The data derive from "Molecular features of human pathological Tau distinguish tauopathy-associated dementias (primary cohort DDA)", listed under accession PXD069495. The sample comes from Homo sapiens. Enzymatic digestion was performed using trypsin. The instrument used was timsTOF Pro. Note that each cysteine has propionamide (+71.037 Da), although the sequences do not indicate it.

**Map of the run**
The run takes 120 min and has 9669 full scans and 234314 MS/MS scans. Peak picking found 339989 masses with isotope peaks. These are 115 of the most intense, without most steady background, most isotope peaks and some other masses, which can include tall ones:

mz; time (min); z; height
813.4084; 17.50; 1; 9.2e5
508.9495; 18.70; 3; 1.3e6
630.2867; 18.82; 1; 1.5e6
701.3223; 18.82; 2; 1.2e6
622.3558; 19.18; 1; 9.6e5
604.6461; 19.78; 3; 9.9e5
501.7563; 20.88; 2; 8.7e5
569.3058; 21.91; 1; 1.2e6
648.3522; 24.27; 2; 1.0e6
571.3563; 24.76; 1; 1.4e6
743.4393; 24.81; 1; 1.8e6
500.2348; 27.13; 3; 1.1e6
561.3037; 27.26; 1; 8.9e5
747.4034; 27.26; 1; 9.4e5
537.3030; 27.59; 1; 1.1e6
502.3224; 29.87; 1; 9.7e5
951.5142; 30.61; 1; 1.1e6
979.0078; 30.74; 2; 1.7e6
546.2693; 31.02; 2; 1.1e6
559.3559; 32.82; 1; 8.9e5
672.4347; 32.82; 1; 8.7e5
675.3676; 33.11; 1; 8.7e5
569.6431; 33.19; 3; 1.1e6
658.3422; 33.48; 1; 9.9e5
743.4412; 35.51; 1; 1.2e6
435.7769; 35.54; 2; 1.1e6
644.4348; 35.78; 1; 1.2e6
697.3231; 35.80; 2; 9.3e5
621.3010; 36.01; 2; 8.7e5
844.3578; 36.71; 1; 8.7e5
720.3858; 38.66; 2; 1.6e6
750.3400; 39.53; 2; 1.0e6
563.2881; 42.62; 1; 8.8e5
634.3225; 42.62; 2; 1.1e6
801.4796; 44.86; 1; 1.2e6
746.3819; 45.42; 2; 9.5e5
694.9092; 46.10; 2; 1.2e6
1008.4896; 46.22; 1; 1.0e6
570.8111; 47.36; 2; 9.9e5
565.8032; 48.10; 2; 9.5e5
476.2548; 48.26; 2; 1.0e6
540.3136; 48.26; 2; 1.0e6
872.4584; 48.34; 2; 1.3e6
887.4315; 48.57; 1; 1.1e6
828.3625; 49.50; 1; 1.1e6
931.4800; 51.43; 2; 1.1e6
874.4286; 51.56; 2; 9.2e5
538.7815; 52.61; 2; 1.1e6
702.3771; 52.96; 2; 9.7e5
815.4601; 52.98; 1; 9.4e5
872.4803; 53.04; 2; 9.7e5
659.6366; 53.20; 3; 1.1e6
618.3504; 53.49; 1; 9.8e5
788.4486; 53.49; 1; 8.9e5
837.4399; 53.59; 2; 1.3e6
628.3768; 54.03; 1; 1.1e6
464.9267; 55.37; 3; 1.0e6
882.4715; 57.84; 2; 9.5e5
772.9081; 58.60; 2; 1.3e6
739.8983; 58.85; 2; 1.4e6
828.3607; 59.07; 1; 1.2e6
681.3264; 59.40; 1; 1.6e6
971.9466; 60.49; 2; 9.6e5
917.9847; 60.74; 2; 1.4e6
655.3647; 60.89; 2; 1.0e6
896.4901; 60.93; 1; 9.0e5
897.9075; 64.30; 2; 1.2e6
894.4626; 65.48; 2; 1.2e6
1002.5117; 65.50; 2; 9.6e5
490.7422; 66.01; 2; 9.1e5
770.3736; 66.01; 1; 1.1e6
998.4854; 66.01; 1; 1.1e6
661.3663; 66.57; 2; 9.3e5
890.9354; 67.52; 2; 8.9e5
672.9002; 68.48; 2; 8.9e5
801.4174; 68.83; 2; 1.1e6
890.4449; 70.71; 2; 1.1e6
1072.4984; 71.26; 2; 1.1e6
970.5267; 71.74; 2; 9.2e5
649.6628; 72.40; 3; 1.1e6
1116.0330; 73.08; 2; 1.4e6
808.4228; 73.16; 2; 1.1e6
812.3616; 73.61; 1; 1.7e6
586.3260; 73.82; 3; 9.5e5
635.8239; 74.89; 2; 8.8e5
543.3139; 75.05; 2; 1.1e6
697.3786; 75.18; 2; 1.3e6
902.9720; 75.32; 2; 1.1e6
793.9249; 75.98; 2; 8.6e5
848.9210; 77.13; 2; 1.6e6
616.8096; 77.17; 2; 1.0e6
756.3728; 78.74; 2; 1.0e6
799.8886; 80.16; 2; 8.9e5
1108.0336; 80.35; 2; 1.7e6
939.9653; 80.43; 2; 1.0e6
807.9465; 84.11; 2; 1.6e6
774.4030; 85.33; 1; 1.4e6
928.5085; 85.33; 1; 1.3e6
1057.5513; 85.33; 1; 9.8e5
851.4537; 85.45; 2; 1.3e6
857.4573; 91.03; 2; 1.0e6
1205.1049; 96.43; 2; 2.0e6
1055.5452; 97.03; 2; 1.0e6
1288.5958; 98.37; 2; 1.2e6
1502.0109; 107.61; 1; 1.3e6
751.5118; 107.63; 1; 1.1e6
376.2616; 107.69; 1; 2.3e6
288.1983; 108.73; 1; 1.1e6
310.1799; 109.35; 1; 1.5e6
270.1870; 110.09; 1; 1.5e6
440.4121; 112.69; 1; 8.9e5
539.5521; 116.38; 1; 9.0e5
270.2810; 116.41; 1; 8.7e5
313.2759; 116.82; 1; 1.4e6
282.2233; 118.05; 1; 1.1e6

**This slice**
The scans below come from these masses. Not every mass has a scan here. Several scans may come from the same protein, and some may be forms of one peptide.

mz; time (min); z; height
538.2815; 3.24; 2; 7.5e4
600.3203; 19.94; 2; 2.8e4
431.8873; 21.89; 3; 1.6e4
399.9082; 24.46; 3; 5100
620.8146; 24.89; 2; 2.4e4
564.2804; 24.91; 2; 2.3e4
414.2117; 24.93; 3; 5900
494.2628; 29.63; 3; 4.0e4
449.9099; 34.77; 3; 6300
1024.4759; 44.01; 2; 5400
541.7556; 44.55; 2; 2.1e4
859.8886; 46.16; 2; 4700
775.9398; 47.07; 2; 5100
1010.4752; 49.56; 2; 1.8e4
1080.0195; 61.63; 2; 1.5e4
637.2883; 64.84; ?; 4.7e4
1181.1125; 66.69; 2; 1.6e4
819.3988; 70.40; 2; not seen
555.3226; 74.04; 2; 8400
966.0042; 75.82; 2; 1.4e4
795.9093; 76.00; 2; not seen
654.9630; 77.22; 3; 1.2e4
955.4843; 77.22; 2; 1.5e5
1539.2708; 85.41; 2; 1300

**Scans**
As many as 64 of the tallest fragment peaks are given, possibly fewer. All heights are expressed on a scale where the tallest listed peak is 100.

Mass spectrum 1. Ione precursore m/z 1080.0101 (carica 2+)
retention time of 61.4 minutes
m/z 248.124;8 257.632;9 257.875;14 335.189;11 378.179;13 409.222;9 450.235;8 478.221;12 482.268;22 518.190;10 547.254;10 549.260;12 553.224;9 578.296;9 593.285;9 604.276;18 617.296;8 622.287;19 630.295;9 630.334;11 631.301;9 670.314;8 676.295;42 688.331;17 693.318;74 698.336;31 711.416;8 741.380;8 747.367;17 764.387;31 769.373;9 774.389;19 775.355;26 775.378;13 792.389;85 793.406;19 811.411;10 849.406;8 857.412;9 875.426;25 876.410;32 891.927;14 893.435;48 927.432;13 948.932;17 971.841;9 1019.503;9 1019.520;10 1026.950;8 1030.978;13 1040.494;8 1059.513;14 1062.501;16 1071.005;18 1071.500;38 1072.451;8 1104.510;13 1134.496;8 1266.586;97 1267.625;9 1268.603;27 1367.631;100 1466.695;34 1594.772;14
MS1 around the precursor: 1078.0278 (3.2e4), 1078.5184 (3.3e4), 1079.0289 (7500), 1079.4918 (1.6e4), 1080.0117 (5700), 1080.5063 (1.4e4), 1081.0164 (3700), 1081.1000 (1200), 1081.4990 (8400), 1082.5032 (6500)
Peak annotations: {"335.189": "y3 +TSK", "482.268": "y4 +F", "698.336": "y6 +SE", "811.411": "y7 +L", "1266.586": "y11", "1367.631": "y12 +T", "1466.695": "y13 +V", "769.373": "y14++ +A", "1594.772": "y15 +G", "891.927": "y17++ +TS", "948.932": "y18++ +N", "478.221": "b4", "622.287": "b6 +SG", "693.318": "b7 +A", "792.389": "b8 +V", "893.435": "b9 +T", "593.285": "y5-H2O", "793.406": "y7-H2O", "547.254": "b5-H2O", "604.276": "b6-H2O", "676.295": "b7-NH3", "774.389": "b8-H2O", "775.355": "b8-NH3", "875.426": "b9-H2O", "876.410": "b9-NH3", "450.235": "a4", "1071.005": "prec-H2O++", "1071.500": "prec-NH3++"}
Hits: {"VYNTSGAVTPQDDLSEFTSK": "99%"}
Source protein: Netrin receptor UNC5C (UNC5C, O95185)

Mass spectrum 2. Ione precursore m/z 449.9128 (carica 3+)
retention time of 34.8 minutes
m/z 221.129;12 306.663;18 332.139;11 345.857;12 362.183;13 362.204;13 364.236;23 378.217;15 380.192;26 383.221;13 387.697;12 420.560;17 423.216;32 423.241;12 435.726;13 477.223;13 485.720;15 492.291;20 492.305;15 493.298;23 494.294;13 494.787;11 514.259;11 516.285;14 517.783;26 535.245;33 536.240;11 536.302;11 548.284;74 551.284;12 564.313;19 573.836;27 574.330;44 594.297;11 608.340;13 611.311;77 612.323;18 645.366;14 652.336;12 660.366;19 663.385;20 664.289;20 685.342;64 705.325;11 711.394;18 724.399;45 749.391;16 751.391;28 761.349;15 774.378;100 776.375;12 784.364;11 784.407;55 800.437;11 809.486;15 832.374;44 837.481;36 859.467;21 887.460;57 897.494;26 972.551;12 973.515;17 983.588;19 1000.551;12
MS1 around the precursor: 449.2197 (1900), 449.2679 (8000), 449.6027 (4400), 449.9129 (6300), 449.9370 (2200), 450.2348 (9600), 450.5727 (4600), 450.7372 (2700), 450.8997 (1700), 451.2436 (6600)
Peak annotations: {"362.204": "y3 +NTK", "548.284": "y4 +W", "685.342": "y5 +H", "784.407": "y6 +V", "897.494": "y7 +L", "517.783": "y8++ +H", "574.330": "y9++ +L", "383.221": "y9+++", "564.313": "b5", "663.385": "b6 +V", "800.437": "b7 +H", "645.366": "b6-H2O", "362.183": "int(ELH-H2O)", "364.236": "int(LHL)", "380.192": "int(ELH)", "423.216": "int(VHW)", "536.302": "int(LVHW)"}
Hits: {"AELHLVHWNTK": "99%"}
Source protein: Carbonic anhydrase 2 (CA2, P00918)

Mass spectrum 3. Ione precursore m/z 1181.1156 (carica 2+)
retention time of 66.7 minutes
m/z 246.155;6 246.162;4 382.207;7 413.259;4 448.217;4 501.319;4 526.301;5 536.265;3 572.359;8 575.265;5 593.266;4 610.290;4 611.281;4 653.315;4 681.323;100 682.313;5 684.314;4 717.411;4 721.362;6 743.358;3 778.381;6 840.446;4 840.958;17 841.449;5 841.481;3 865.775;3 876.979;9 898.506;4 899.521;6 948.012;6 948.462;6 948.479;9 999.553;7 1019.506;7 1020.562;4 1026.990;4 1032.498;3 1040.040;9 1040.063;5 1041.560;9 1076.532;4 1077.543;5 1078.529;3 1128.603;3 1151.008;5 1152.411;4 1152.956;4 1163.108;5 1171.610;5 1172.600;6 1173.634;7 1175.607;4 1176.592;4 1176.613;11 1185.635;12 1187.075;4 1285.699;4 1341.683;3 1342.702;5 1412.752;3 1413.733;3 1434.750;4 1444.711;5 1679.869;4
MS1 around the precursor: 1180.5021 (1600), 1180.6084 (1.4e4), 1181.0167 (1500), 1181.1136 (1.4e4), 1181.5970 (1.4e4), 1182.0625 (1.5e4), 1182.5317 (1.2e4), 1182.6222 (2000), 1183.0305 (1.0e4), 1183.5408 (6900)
Peak annotations: {"246.155": "y2 +AR", "501.319": "y5 +GVV", "572.359": "y6 +A", "898.506": "y9 +PQT", "1185.635": "y11 +TW", "1176.592": "b10", "721.362": "y13-NH3++", "1172.600": "prec-NH3++"}
Hits: {"N[+0.9840]AGSRFLRSWTWPQTAGVVAR": "65%", "NAGSRFLRSWTWPQTAGVVAR via the M+1 peak": "15%", "none of these": "20%"}
A deamidated peptide is hard to tell from a heavier isotope of the unmodified one.
Source protein: Isoform 2 of Small ribosomal subunit protein uS11m (MRPS11, P82912-2), if the peptide is right

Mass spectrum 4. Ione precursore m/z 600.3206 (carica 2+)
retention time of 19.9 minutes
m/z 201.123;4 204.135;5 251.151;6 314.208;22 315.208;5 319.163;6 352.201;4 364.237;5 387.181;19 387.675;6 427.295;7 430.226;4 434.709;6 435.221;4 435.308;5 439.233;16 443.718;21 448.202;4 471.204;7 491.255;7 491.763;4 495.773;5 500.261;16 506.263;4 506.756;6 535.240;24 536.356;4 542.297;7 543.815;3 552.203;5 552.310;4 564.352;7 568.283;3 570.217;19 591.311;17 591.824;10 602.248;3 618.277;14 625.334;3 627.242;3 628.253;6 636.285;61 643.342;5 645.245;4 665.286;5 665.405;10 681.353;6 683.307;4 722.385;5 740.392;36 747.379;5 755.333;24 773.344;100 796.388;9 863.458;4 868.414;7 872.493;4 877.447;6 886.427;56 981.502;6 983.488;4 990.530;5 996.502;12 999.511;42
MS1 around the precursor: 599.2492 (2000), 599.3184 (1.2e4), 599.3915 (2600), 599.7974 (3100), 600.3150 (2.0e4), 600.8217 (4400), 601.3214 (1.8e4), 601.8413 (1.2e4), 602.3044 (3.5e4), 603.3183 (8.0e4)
Peak annotations: {"204.135": "y2 +GK", "319.163": "y3 +D", "448.202": "y4 +E", "535.240": "y5 +S", "636.285": "y6 +T", "773.344": "y7 +H", "387.181": "y7++", "886.427": "y8 +I", "443.718": "y8++", "999.511": "y9 +I", "500.261": "y9++", "201.123": "b2 +SI", "314.208": "b3 +I", "427.295": "b4 +I", "564.352": "b5 +H", "665.405": "b6 +T", "996.502": "b9 +SED", "618.277": "y6-H2O", "755.333": "y7-H2O", "868.414": "y8-H2O", "434.709": "y8-H2O++", "981.502": "y9-H2O", "491.255": "y9-H2O++", "863.458": "b8-H2O", "536.356": "a5", "591.311": "prec-H2O++", "251.151": "int(IH)", "352.201": "int(IHT)", "364.237": "int(IIH)", "439.233": "int(IHTS)"}
Hits: {"SIIIHTSEDGK": "99%"}
Source protein: Cannabinoid receptor 1 (CNR1, P21554)

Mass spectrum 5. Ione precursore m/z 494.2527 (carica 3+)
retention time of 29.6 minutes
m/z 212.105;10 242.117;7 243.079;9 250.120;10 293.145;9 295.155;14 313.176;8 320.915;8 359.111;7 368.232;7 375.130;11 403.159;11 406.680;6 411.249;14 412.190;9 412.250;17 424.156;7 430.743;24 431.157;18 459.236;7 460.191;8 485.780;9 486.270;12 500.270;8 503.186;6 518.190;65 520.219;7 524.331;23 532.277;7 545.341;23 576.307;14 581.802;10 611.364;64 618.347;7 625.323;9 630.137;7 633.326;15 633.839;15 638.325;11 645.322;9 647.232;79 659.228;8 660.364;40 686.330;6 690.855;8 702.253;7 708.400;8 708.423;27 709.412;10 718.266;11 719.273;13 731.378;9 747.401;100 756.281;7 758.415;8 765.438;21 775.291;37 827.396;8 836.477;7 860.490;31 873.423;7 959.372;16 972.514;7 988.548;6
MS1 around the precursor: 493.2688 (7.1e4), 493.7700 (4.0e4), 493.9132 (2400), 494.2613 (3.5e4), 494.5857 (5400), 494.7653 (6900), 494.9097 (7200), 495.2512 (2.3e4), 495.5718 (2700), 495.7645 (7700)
Peak annotations: {"545.341": "y4", "660.364": "y5 +D", "747.401": "y6 +S", "860.490": "y7 +L", "430.743": "y7++", "988.548": "y8 +Q", "576.307": "y9++ +Y", "633.326": "y10++ +N", "486.270": "y8-NH3++", "520.219": "int(NNYQ)"}
Hits: {"TNNYQLSDELRK": "99%"}
Source protein: GRIP1-associated protein 1 (GRIPAP1, Q4V328)

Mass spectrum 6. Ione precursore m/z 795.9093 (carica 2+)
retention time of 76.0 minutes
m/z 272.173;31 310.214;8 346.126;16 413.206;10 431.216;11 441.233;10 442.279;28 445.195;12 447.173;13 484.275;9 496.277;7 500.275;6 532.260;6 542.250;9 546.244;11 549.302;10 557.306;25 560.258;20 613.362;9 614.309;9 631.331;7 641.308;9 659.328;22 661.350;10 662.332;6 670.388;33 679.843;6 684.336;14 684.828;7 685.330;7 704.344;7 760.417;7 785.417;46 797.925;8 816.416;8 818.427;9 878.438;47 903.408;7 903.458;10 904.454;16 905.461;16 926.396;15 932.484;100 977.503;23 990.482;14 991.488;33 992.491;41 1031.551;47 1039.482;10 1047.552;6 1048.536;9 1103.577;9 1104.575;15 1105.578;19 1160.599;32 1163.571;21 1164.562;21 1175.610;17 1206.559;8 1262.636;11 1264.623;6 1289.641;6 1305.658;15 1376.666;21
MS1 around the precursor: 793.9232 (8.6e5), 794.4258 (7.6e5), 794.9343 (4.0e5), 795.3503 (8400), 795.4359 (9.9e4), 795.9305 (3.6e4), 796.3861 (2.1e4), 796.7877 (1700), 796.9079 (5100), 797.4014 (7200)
Peak annotations: {"272.173": "y2 +PR", "442.279": "y4 +GI", "557.306": "y5 +D", "670.388": "y6 +L", "785.417": "y7 +D", "932.484": "y8 +F", "1031.551": "y9 +V", "1160.599": "y10 +E", "1289.641": "y11 +E", "1376.666": "y12 +S", "431.216": "b4", "560.258": "b5 +E", "659.328": "b6 +V", "1206.559": "b11", "679.843": "y12-H2O++", "413.206": "b4-H2O", "542.250": "b5-H2O", "641.308": "b6-H2O", "903.408": "b8-H2O", "532.260": "a5", "631.331": "a6", "346.126": "int(SEE)", "445.195": "int(SEEV)", "447.173": "int(TSEE)"}
Hits: {"LTSEEVFDLDGIPR": "99%"}
Source protein: Serine/threonine-protein phosphatase 2B catalytic subunit beta isoform (PPP3CB, P16298)
Probable co-eluting peptide: LTIVDAVGFGDQINK, 2+, precursor 795.43. Ions: b6 613.362, y8 878.438, y9 977.503, y11 1163.571, y12 1262.636

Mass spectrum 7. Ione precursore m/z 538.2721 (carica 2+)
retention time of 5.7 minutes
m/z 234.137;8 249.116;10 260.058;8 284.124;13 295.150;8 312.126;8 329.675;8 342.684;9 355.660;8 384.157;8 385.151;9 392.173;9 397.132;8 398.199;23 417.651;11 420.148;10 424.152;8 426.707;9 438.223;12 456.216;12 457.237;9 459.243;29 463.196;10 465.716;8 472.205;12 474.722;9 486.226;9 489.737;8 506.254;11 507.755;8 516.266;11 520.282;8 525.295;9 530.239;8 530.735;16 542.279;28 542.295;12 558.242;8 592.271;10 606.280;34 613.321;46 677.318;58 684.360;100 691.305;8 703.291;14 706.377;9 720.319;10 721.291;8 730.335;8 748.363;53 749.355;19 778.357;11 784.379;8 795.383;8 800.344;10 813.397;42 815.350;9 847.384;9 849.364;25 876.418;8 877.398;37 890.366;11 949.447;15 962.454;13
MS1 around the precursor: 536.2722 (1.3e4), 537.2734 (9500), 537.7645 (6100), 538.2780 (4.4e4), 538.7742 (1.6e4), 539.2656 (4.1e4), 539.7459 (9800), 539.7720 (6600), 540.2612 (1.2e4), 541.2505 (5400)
Peak annotations: {"459.243": "y4", "606.280": "y5 +M[+15.9949]", "849.364": "y7 +DQ", "962.454": "y8 +L", "847.384": "b7", "542.279": "y5-CH4SO"}
Hits: {"LLDQM[+15.9949]ETPL": "80%", "none of these": "20%"}
Source protein: Cathepsin G (CTSG, P08311), if the peptide is right

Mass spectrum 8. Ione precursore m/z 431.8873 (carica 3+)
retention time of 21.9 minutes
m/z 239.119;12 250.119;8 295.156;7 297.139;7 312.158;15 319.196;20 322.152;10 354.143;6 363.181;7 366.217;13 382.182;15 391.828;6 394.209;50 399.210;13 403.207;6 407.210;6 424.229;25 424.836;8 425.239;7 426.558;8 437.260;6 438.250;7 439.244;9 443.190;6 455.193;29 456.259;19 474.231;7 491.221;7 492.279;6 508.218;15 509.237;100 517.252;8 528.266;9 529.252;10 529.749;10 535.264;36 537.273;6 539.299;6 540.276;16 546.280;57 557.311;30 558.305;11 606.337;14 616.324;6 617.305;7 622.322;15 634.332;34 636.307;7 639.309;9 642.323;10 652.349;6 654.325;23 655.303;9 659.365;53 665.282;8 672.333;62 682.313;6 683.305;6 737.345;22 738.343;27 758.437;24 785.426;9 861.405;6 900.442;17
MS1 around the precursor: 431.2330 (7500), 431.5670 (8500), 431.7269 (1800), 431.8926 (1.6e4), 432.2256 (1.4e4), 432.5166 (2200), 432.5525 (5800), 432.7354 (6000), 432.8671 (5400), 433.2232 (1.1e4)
Peak annotations: {"319.196": "y3 +TAK", "456.259": "y4 +H", "557.311": "y5 +T", "672.333": "y6 +D", "785.426": "y7 +I", "900.442": "y8 +D", "394.209": "b4", "509.237": "b5 +D", "622.322": "b6 +I", "737.345": "b7 +D", "438.250": "y4-H2O", "539.299": "y5-H2O", "540.276": "y5-NH3", "654.325": "y6-H2O", "655.303": "y6-NH3", "491.221": "b5-H2O", "529.749": "b10-H2O++", "366.217": "a4", "312.158": "int(PVD)", "354.143": "int(DTH)", "425.239": "int(PVDI)", "455.193": "int(DTHT)"}
Hits: {"QS[-18.0106]PVDIDTHTAK": "75%", "QSPVD[-18.0106]IDTHTAK": "5%", "none of these": "20%"}
Too few site-determining ions to place the modification firmly.
Source protein: Carbonic anhydrase 2 (CA2, P00918)

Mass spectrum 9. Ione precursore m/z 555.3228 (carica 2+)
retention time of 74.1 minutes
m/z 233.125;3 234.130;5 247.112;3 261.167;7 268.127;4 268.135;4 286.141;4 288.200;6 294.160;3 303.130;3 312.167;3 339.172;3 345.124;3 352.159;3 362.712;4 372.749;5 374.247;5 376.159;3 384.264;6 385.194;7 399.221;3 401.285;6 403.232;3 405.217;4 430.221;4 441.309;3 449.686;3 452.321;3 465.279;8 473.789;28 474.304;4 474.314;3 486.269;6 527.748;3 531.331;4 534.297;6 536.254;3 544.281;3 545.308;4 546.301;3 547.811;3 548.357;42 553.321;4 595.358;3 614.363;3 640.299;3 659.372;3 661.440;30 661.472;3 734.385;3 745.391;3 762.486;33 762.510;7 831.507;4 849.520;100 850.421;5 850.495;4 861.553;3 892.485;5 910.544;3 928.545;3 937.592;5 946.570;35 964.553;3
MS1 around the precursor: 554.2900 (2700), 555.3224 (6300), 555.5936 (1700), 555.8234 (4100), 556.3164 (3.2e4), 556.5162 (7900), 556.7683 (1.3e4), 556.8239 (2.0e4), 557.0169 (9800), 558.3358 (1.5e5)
Peak annotations: {"288.200": "y2 +LR", "401.285": "y3 +L", "548.357": "y4 +F", "661.440": "y5 +L", "762.486": "y6 +T", "849.520": "y7 +S", "946.570": "y8 +P", "473.789": "y8++", "384.264": "y3-NH3", "531.331": "y4-NH3", "831.507": "y7-H2O", "928.545": "y8-H2O", "465.279": "y8-NH3++", "544.281": "b5-H2O", "233.125": "a2", "268.127": "int(PST-H2O)", "286.141": "int(PST)", "399.221": "int(PSTL)", "659.372": "int(PSTLFL)"}
Hits: {"YPSTLFLLR": "99%"}
Source protein: Serine/threonine-protein phosphatase 2B catalytic subunit beta isoform (PPP3CB, P16298)

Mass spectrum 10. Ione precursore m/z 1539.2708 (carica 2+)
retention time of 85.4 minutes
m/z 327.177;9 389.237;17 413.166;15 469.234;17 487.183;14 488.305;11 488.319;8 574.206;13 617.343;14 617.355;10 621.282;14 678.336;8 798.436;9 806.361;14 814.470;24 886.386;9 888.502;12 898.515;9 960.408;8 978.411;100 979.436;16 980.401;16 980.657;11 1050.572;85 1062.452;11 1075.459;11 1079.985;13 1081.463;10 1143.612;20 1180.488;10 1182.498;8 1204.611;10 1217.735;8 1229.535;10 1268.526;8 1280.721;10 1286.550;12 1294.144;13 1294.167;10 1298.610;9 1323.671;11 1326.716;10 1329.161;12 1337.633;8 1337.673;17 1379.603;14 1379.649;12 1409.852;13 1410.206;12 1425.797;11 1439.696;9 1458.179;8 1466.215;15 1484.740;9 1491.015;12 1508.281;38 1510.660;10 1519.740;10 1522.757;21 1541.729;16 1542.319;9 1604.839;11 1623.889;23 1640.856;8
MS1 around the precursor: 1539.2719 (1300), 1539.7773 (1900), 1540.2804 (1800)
Peak annotations: {"389.237": "y3 +ELK", "488.305": "y4 +V", "617.343": "y5 +E", "898.515": "y8 +PLA", "1050.572": "y21++", "621.282": "b6", "806.361": "b8 +GQ", "978.411": "b10 +GD", "1075.459": "b11 +P", "1229.535": "b13 +PG", "1286.550": "b14 +G", "960.408": "b10-H2O"}
Hits: {"FSAVSEGQGDPPGGLAPTVLAPMPLAEVELK": "90%"}
Source protein: GRIP1-associated protein 1 (GRIPAP1, Q4V328)

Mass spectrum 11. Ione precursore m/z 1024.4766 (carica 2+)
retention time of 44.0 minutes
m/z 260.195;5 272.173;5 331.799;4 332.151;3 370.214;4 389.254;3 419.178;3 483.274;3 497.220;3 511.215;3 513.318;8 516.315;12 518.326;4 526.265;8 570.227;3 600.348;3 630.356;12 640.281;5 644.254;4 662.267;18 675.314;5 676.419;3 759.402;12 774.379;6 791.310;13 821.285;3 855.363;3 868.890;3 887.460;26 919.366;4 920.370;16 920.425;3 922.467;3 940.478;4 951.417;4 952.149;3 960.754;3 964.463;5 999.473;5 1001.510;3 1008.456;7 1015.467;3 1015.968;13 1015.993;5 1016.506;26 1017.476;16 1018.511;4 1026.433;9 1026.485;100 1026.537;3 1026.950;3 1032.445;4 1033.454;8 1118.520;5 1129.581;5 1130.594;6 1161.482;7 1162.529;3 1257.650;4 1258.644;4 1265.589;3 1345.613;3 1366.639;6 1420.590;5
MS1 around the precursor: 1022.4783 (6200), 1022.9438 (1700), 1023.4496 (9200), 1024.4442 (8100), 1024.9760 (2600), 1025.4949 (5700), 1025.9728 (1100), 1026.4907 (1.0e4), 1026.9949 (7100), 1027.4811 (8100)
Peak annotations: {"260.195": "y2 +LK", "516.315": "y4 +QQ", "630.356": "y5 +N", "759.402": "y6 +E", "887.460": "y7 +Q", "1016.506": "y8 +E", "1129.581": "y9 +L", "1257.650": "y10 +Q", "662.267": "b5", "791.310": "b6 +E", "919.366": "b7 +Q", "1032.445": "b8 +L", "1161.482": "b9 +E", "999.473": "y8-NH3", "644.254": "b5-H2O", "1015.467": "prec-H2O++", "1015.968": "prec-NH3++", "1130.594": "y9 isotope", "1258.644": "y10 isotope"}
Hits: {"[+27.9949]-LCSQMEQLEQENQQLK": "85%", "none of these": "15%"}
Source protein: GRIP1-associated protein 1 (GRIPAP1, Q4V328)

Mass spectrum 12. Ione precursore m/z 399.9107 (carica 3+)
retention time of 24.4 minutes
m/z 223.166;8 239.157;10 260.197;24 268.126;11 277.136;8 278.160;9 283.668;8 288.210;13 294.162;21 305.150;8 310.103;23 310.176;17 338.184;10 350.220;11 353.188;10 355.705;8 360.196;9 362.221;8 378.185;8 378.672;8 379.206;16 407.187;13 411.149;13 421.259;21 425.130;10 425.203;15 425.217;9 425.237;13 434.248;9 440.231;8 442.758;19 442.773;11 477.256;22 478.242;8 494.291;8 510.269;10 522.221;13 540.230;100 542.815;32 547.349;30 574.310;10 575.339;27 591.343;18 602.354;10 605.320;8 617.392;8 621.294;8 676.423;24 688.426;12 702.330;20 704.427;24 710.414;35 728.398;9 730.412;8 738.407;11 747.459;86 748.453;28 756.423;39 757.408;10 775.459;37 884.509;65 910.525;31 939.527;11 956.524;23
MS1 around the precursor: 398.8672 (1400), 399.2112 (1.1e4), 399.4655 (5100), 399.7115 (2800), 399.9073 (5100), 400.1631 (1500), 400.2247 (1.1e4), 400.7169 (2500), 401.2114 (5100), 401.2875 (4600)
Peak annotations: {"310.176": "y2 +YK", "494.291": "y4 +LA", "591.343": "y5 +P", "747.459": "y6 +R", "884.509": "y7 +H", "442.758": "y7++", "542.815": "y9++ +SI", "704.427": "b6", "730.412": "y6-NH3", "434.248": "y7-NH3++", "676.423": "a6", "338.184": "int(SIH)"}
Hits: {"ISIHRPLAYK": "99%"}
Source protein: Cannabinoid receptor 1 (CNR1, P21554)

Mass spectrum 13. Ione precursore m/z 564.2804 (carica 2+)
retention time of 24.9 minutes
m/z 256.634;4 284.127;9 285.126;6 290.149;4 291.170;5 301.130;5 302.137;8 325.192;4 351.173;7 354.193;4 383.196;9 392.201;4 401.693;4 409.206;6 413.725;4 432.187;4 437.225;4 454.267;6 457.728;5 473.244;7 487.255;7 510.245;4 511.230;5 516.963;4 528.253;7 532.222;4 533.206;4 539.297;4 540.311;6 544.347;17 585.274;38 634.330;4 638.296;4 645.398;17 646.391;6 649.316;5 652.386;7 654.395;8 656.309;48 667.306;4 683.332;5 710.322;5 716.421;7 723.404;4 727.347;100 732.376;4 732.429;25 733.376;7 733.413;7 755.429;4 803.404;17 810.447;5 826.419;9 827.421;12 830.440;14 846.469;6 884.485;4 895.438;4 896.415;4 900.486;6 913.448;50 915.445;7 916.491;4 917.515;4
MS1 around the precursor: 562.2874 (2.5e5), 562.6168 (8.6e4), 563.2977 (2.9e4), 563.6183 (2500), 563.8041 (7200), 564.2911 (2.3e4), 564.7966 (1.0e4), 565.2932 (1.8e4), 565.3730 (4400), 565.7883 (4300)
Peak annotations: {"290.149": "y2 +DR", "528.253": "y4 +HT", "585.274": "y5 +G", "656.309": "y6 +A", "727.347": "y7 +A", "826.419": "y8 +V", "913.448": "y9 +S", "302.137": "b3 +DVS", "510.245": "y4-H2O", "511.230": "y4-NH3", "638.296": "y6-H2O", "710.322": "y7-NH3", "895.438": "y9-H2O", "896.415": "y9-NH3", "284.127": "b3-H2O", "383.196": "b4-H2O"}
Hits: {"DVSVAAGHTDR": "99%"}
Source protein: GRIP1-associated protein 1 (GRIPAP1, Q4V328)

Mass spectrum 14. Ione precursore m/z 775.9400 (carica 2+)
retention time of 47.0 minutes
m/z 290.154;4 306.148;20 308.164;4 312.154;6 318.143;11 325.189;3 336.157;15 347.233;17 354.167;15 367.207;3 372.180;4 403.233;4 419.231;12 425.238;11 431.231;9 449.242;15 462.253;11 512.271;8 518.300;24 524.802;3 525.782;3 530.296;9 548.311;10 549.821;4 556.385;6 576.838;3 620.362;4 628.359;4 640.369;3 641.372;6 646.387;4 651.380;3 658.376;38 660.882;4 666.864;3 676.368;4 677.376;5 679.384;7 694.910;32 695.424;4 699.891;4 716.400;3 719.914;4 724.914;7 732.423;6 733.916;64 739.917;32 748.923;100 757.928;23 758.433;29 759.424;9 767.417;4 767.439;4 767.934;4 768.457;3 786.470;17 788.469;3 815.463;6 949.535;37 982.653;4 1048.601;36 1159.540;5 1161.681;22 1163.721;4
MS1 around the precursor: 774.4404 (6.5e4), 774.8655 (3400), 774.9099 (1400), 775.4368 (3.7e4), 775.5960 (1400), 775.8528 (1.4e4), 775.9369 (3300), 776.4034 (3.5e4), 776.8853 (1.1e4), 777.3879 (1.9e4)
Peak annotations: none
Hits: not identified

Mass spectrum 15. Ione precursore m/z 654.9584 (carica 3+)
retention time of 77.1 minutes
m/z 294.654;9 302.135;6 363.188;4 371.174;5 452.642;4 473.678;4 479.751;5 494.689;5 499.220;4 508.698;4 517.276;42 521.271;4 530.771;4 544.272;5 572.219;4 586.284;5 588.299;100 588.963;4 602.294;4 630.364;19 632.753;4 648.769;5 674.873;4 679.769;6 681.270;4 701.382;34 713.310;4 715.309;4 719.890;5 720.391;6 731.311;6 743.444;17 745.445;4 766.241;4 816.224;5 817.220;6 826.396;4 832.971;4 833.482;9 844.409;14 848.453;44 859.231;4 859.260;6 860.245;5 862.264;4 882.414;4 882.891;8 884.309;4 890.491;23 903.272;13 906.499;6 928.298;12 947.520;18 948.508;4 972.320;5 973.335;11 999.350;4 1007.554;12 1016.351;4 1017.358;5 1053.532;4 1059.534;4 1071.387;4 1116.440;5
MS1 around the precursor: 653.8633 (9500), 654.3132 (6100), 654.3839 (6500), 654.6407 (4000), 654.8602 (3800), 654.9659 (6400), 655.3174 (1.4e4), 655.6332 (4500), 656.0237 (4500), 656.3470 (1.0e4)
Peak annotations: {"363.188": "y3 +TDK", "588.299": "y5 +PQ", "294.654": "y5++", "701.382": "y6 +L", "848.453": "y7 +F", "947.520": "y8 +V", "903.272": "b8", "1016.351": "b9 +I"}
Hits: {"AQGFTEDTIVFLPQTDK with an iron(III) ion in place of three protons (+52.911 Da) (unlocalised)": "40%", "none of these": "60%"}
Source protein: Prostaglandin-H2 D-isomerase (PTGDS, P41222), if the peptide is right

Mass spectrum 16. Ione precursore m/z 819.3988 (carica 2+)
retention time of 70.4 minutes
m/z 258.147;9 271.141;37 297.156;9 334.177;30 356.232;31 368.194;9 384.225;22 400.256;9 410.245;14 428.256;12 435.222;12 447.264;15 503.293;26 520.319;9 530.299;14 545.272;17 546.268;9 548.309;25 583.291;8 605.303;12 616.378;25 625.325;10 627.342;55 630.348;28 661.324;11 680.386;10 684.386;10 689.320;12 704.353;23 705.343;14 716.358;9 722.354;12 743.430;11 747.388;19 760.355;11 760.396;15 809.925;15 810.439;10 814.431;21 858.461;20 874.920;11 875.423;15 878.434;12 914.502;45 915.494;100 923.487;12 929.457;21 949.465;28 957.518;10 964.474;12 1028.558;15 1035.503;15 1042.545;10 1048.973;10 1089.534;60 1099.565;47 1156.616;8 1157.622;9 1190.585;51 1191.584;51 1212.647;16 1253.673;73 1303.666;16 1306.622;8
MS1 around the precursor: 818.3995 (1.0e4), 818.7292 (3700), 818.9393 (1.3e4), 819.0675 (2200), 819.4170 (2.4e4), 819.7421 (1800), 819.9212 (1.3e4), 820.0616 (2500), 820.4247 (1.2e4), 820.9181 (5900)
Peak annotations: {"747.388": "y6", "878.434": "y7 +M", "949.465": "y8 +A", "1191.584": "y10 +EL", "1306.622": "y11 +D", "689.320": "b6", "760.355": "b7 +A", "258.147": "y2-H2O", "661.324": "a6"}
Hits: {"AM[+15.9949]LDELAMETLQEK": "90%"}
Source protein: GRIP1-associated protein 1 (GRIPAP1, Q4V328)
Probable co-eluting peptide: GVNLPGAAVDLPAVSEK, 2+, precursor 818.95. Ions: b3 271.141, b4 384.225, y6 630.348, y7 743.430, y8 858.461, y10 1028.558, y12 1156.616, y13 1253.673

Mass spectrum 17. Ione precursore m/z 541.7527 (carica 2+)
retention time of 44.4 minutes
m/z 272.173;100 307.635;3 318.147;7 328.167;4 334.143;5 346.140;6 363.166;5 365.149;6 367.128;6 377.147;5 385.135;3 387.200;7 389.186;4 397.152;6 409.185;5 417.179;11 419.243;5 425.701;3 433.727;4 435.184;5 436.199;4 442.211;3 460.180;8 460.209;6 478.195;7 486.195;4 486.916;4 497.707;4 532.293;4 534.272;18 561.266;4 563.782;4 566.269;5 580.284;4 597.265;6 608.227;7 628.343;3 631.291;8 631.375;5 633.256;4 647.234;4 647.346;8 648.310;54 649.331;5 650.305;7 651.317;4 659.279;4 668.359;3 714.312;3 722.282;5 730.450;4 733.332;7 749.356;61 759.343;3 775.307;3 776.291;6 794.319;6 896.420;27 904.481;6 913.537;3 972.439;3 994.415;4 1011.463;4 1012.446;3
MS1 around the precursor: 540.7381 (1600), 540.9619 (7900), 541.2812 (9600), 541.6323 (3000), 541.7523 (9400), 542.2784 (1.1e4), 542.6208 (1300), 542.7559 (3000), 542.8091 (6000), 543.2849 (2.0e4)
Peak annotations: {"272.173": "y2 +PR", "387.200": "y3 +D", "534.272": "y4 +F", "648.310": "y5 +N", "749.356": "y6 +T", "896.420": "y7 +F", "1011.463": "y8 +D", "334.143": "b3 +ADF", "435.184": "b4 +T", "631.291": "y5-NH3", "994.415": "y8-NH3", "497.707": "y8-NH3++", "417.179": "b4-H2O", "363.166": "int(FTN)", "377.147": "int(NFD)", "478.195": "int(DFTN)"}
Hits: {"ADFTNFDPR": "99%"}
Source protein: Carbonic anhydrase 2 (CA2, P00918)

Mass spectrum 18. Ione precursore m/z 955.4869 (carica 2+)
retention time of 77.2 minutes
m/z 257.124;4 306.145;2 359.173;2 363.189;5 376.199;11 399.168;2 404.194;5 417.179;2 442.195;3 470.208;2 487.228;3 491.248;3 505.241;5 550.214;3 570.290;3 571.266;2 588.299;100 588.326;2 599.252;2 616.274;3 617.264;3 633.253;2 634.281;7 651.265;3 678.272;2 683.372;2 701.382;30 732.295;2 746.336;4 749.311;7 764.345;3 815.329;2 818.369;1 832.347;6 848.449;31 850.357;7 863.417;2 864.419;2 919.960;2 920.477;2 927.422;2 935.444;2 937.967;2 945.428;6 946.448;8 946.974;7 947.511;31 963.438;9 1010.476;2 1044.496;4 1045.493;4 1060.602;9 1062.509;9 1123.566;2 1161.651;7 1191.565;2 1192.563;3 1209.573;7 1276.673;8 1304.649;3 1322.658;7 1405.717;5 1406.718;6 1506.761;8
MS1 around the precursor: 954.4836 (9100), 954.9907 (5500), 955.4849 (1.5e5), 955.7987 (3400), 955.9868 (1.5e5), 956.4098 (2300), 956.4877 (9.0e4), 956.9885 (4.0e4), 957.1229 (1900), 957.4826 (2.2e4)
Peak annotations: {"363.189": "y3 +TDK", "491.248": "y4 +Q", "588.299": "y5 +P", "701.382": "y6 +L", "848.449": "y7 +F", "947.511": "y8 +V", "1060.602": "y9 +I", "1161.651": "y10 +T", "1276.673": "y11 +D", "1405.717": "y12 +E", "1506.761": "y13 +T", "919.960": "y16++ +QGF", "257.124": "b3 +AQG", "404.194": "b4 +F", "505.241": "b5 +T", "634.281": "b6 +E", "749.311": "b7 +D", "850.357": "b8 +T", "963.438": "b9 +I", "1062.509": "b10 +V", "1209.573": "b11 +F", "1322.658": "b12 +L", "570.290": "y5-H2O", "571.266": "y5-NH3", "683.372": "y6-H2O", "487.228": "b5-H2O", "616.274": "b6-H2O", "617.264": "b6-NH3", "832.347": "b8-H2O", "945.428": "b9-H2O", "1044.496": "b10-H2O", "1045.493": "b10-NH3", "1191.565": "b11-H2O", "1192.563": "b11-NH3", "1304.649": "b12-H2O", "376.199": "a4", "935.444": "a9", "946.974": "prec-NH3++", "306.145": "int(GFT)", "442.195": "int(PQTD)", "1406.718": "y12 isotope"}
Hits: {"AQGFTEDTIVFLPQTDK": "99%"}
Source protein: Prostaglandin-H2 D-isomerase (PTGDS, P41222)

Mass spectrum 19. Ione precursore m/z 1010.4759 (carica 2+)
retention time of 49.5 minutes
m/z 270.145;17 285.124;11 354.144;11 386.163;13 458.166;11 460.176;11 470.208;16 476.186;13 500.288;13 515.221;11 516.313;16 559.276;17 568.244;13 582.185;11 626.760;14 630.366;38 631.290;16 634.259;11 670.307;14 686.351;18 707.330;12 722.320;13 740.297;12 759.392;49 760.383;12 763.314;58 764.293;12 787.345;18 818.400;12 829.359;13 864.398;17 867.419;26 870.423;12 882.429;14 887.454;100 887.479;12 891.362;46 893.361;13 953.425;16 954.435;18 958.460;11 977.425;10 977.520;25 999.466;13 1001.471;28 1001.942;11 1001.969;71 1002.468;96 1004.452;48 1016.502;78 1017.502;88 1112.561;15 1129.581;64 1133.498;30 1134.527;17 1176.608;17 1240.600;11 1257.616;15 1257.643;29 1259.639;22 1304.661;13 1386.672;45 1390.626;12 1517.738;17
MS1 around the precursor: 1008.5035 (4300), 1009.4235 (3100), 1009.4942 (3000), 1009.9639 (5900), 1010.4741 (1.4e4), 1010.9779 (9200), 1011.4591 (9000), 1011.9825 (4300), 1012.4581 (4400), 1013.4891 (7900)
Compared with scan 11, this peptide measures about 28.00 Da lighter. Shared peaks include that scan's y4, y5, y6, y7, y8, y9 and y10. Shifted by that mass: scan 11's b5 to 634.259, b6 to 763.314, b7 to 891.362, b8 to 1004.452, b9 to 1133.498.
Peak annotations: {"516.313": "y4", "630.366": "y5 +N", "759.392": "y6 +E", "887.454": "y7 +Q", "1016.502": "y8 +E", "1129.581": "y9 +L", "1257.643": "y10 +Q", "1386.672": "y11 +E", "1517.738": "y12 +M", "634.259": "b5", "763.314": "b6 +E", "891.362": "b7 +Q", "1004.452": "b8 +L", "1133.498": "b9 +E", "870.423": "y7-NH3", "999.466": "y8-NH3", "1112.561": "y9-NH3", "1240.600": "y10-NH3", "1001.471": "prec-H2O++", "1001.969": "prec-NH3++", "1002.468": "prec-NH3++ isotope", "1017.502": "y8 isotope"}
Hits: {"LCSQMEQLEQENQQLK": "99%"}
Source protein: GRIP1-associated protein 1 (GRIPAP1, Q4V328)

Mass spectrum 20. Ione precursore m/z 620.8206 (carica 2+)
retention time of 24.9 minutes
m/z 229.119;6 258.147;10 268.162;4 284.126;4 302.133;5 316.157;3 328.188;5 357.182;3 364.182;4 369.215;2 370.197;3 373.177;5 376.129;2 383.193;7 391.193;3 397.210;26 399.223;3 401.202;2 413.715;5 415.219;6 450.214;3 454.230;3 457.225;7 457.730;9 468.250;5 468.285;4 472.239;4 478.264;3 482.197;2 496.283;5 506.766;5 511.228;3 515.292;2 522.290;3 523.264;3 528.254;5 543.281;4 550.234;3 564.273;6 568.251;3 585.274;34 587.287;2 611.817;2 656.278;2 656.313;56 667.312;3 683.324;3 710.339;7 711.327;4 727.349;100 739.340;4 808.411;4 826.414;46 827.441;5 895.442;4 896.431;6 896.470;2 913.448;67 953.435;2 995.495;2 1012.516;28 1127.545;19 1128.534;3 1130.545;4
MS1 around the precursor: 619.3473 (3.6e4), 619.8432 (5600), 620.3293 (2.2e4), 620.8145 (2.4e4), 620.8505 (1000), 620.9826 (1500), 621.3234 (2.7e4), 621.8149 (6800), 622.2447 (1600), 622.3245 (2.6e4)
Compared with scan 13, the neutral mass is about 113.08 Da heavier. Shared peaks include scan 13's y4, y5, y6, y7, y8 and y9. Shifted by that mass: that scan's b3 to 415.219 (b4 here).
Peak annotations: {"391.193": "y3 +TDR", "528.254": "y4 +H", "585.274": "y5 +G", "656.313": "y6 +A", "727.349": "y7 +A", "364.182": "y7++", "826.414": "y8 +V", "413.715": "y8++", "913.448": "y9 +S", "457.225": "y9++", "1012.516": "y10 +V", "506.766": "y10++", "1127.545": "y11 +D", "564.273": "y11++", "229.119": "b2 +ID", "328.188": "b3 +V", "415.219": "b4 +S", "373.177": "y3-H2O", "511.228": "y4-NH3", "568.251": "y5-NH3", "808.411": "y8-H2O", "895.442": "y9-H2O", "896.431": "y9-NH3", "995.495": "y10-NH3", "397.210": "b4-H2O", "496.283": "b5-H2O", "611.817": "prec-H2O++", "258.147": "int(SVA)", "284.126": "int(DVS-H2O)", "302.133": "int(DVS)", "401.202": "int(DVSV)"}
Hits: {"IDVSVAAGHTDR": "99%"}
Source protein: GRIP1-associated protein 1 (GRIPAP1, Q4V328)

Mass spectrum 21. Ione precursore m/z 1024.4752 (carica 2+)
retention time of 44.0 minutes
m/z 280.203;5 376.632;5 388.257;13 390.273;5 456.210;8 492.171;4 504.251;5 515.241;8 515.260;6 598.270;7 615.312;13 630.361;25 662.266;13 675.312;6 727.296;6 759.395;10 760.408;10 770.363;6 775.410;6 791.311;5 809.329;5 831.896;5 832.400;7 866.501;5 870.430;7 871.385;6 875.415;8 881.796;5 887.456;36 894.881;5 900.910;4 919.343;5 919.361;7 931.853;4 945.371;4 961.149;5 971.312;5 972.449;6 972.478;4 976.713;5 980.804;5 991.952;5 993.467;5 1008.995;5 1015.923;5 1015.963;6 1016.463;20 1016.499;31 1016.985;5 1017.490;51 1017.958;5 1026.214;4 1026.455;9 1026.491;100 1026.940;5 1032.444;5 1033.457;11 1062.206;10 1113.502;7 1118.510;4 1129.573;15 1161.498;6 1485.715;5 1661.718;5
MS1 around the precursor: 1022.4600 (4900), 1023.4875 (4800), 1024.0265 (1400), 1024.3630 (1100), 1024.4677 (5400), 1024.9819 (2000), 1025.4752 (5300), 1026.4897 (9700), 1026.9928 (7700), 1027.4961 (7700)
The same precursor as scan 11 and at about the same time. Shared peaks include scan 11's b7, b8, b9, y5, y6, y7, y8 and y9.
Peak annotations: {"388.257": "y3 +QLK", "630.361": "y5 +NQ", "759.395": "y6 +E", "887.456": "y7 +Q", "1016.499": "y8 +E", "1129.573": "y9 +L", "662.266": "b5", "791.311": "b6 +E", "919.361": "b7 +Q", "1032.444": "b8 +L", "1161.498": "b9 +E", "870.430": "y7-NH3", "1015.963": "prec-NH3++"}
Hits: {"[+27.9949]-LCSQMEQLEQENQQLK": "70%", "LCS[+27.9949]QMEQLEQENQQLK": "5%", "none of these": "25%"}
Too few site-determining ions to place the modification firmly.
Source protein: GRIP1-associated protein 1 (GRIPAP1, Q4V328), if the peptide is right

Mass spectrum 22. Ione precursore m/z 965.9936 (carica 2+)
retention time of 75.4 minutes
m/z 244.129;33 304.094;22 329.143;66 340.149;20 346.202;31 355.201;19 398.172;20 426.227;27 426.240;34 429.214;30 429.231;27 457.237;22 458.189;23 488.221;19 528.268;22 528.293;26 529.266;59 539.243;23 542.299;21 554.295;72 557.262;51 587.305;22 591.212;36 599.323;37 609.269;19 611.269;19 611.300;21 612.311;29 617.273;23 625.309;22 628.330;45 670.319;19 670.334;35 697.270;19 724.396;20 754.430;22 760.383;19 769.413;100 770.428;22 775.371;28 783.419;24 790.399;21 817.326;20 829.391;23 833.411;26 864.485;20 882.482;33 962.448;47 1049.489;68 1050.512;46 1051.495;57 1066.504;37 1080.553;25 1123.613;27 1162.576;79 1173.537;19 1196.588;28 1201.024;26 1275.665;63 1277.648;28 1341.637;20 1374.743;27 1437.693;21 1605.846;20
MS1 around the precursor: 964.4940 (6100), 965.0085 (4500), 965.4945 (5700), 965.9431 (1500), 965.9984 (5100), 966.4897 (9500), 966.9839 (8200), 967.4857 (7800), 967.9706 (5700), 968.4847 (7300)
Peak annotations: {"346.202": "y3 +QAK", "833.411": "y7", "962.448": "y8 +E", "1049.489": "y9 +S", "1162.576": "y10 +L", "1275.665": "y11 +L", "1374.743": "y12 +V", "329.143": "b3 +AQE", "557.262": "b5 +VE", "769.413": "b7 +VL", "882.482": "b8 +L", "1341.637": "b12", "539.243": "b5-H2O", "864.485": "b8-H2O", "1080.553": "b10-H2O"}
Hits: {"AQEVEVLLSENEMLQAK": "99%"}
Source protein: GRIP1-associated protein 1 (GRIPAP1, Q4V328)

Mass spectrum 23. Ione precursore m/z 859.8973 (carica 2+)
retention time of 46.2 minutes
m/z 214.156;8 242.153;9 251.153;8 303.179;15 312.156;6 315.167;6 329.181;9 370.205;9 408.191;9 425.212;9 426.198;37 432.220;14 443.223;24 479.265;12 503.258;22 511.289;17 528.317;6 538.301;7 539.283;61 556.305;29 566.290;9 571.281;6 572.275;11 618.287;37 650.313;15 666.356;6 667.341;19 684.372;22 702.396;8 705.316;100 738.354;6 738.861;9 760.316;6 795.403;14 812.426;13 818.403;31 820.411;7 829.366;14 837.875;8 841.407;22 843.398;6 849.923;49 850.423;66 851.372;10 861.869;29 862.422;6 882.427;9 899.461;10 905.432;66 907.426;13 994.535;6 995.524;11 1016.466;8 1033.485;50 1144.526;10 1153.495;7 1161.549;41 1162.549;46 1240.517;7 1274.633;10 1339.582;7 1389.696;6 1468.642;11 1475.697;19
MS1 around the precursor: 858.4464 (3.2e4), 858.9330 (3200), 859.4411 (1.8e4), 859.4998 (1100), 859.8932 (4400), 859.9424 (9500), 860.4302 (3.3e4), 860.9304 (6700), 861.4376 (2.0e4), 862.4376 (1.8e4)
Peak annotations: {"1153.495": "y10", "1240.517": "y11 +S", "1339.582": "y12 +V", "1468.642": "y13 +E", "251.153": "b2 +HL", "479.265": "b4 +EV", "566.290": "b5 +S", "760.316": "y6-NH3", "538.301": "a5", "851.372": "prec-NH3++"}
Hits: {"HLEVSSASMAEDLCR": "90%"}
Source protein: GRIP1-associated protein 1 (GRIPAP1, Q4V328)
Probable co-eluting peptide: QISNLQQSISDAEQR, 2+, precursor 858.93. Ions: y2 303.179, b3 329.181, y3 432.220, b4 443.223, y4 503.258, b5 556.305, y5 618.287, y6 705.316, b7 812.426, y7 818.403, b8 899.461, y8 905.432, y9 1033.485, y10 1161.549, y11 1274.633, y13 1475.697

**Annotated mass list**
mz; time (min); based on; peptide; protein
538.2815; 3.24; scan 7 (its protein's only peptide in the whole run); LLDQM[+15.9949]ETPL (uncertain); CTSG, if the peptide is right (rests on one peptide)
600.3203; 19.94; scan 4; SIIIHTSEDGK; CNR1
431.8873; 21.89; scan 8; QS[-18.0106]PVDIDTHTAK (site uncertain); CA2
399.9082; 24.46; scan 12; ISIHRPLAYK; CNR1
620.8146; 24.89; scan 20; IDVSVAAGHTDR; GRIPAP1
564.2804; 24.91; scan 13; DVSVAAGHTDR; GRIPAP1
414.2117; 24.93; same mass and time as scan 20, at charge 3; IDVSVAAGHTDR; GRIPAP1
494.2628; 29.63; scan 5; TNNYQLSDELRK; GRIPAP1
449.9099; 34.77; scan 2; AELHLVHWNTK; CA2
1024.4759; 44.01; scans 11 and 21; [+27.9949]-LCSQMEQLEQENQQLK; GRIPAP1
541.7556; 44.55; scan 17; ADFTNFDPR; CA2
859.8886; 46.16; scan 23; HLEVSSASMAEDLCR; GRIPAP1
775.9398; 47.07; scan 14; unassigned; -
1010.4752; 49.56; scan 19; LCSQMEQLEQENQQLK; GRIPAP1
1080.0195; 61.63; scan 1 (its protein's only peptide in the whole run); VYNTSGAVTPQDDLSEFTSK; UNC5C (rests on one peptide)
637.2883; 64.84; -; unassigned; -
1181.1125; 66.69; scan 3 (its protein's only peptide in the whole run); N[+0.9840]AGSRFLRSWTWPQTAGVVAR (uncertain); MRPS11, if the peptide is right (rests on one peptide)
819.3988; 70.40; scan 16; AM[+15.9949]LDELAMETLQEK; GRIPAP1
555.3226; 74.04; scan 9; YPSTLFLLR; PPP3CB
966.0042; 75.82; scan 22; AQEVEVLLSENEMLQAK; GRIPAP1
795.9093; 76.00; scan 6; LTSEEVFDLDGIPR; PPP3CB
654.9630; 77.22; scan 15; AQGFTEDTIVFLPQTDK and an iron(III) ion in place of three protons (+52.911 Da), position not fixed by the fragments (only a guess); PTGDS, if the peptide is right
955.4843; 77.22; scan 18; AQGFTEDTIVFLPQTDK; PTGDS
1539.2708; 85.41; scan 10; FSAVSEGQGDPPGGLAPTVLAPMPLAEVELK; GRIPAP1

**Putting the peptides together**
- Scans 2, 8 and 17: 3 peptides of Carbonic anhydrase 2 (CA2, P00918). These scans cover residues 28-39, 116-126 and 173-181 of its 260 residues.
- Scans 4 and 12: 2 peptides of Cannabinoid receptor 1 (CNR1, P21554). These scans cover residues 216-225 and 316-326 of its 472 residues.
- Scans 5, 10, 11, 13, 16, 19, 20, 22 and 23: 8 peptides of GRIP1-associated protein 1 (GRIPAP1, Q4V328). These scans cover residues 22-33, 65-81, 103-118, 165-195, 431-444, 731-745 and 759-770 of its 841 residues. Scan 21 may belong here too.
- Scans 6 and 9: 2 peptides of Serine/threonine-protein phosphatase 2B catalytic subunit beta isoform (PPP3CB, P16298). These scans cover residues 38-51 and 149-157 of its 524 residues.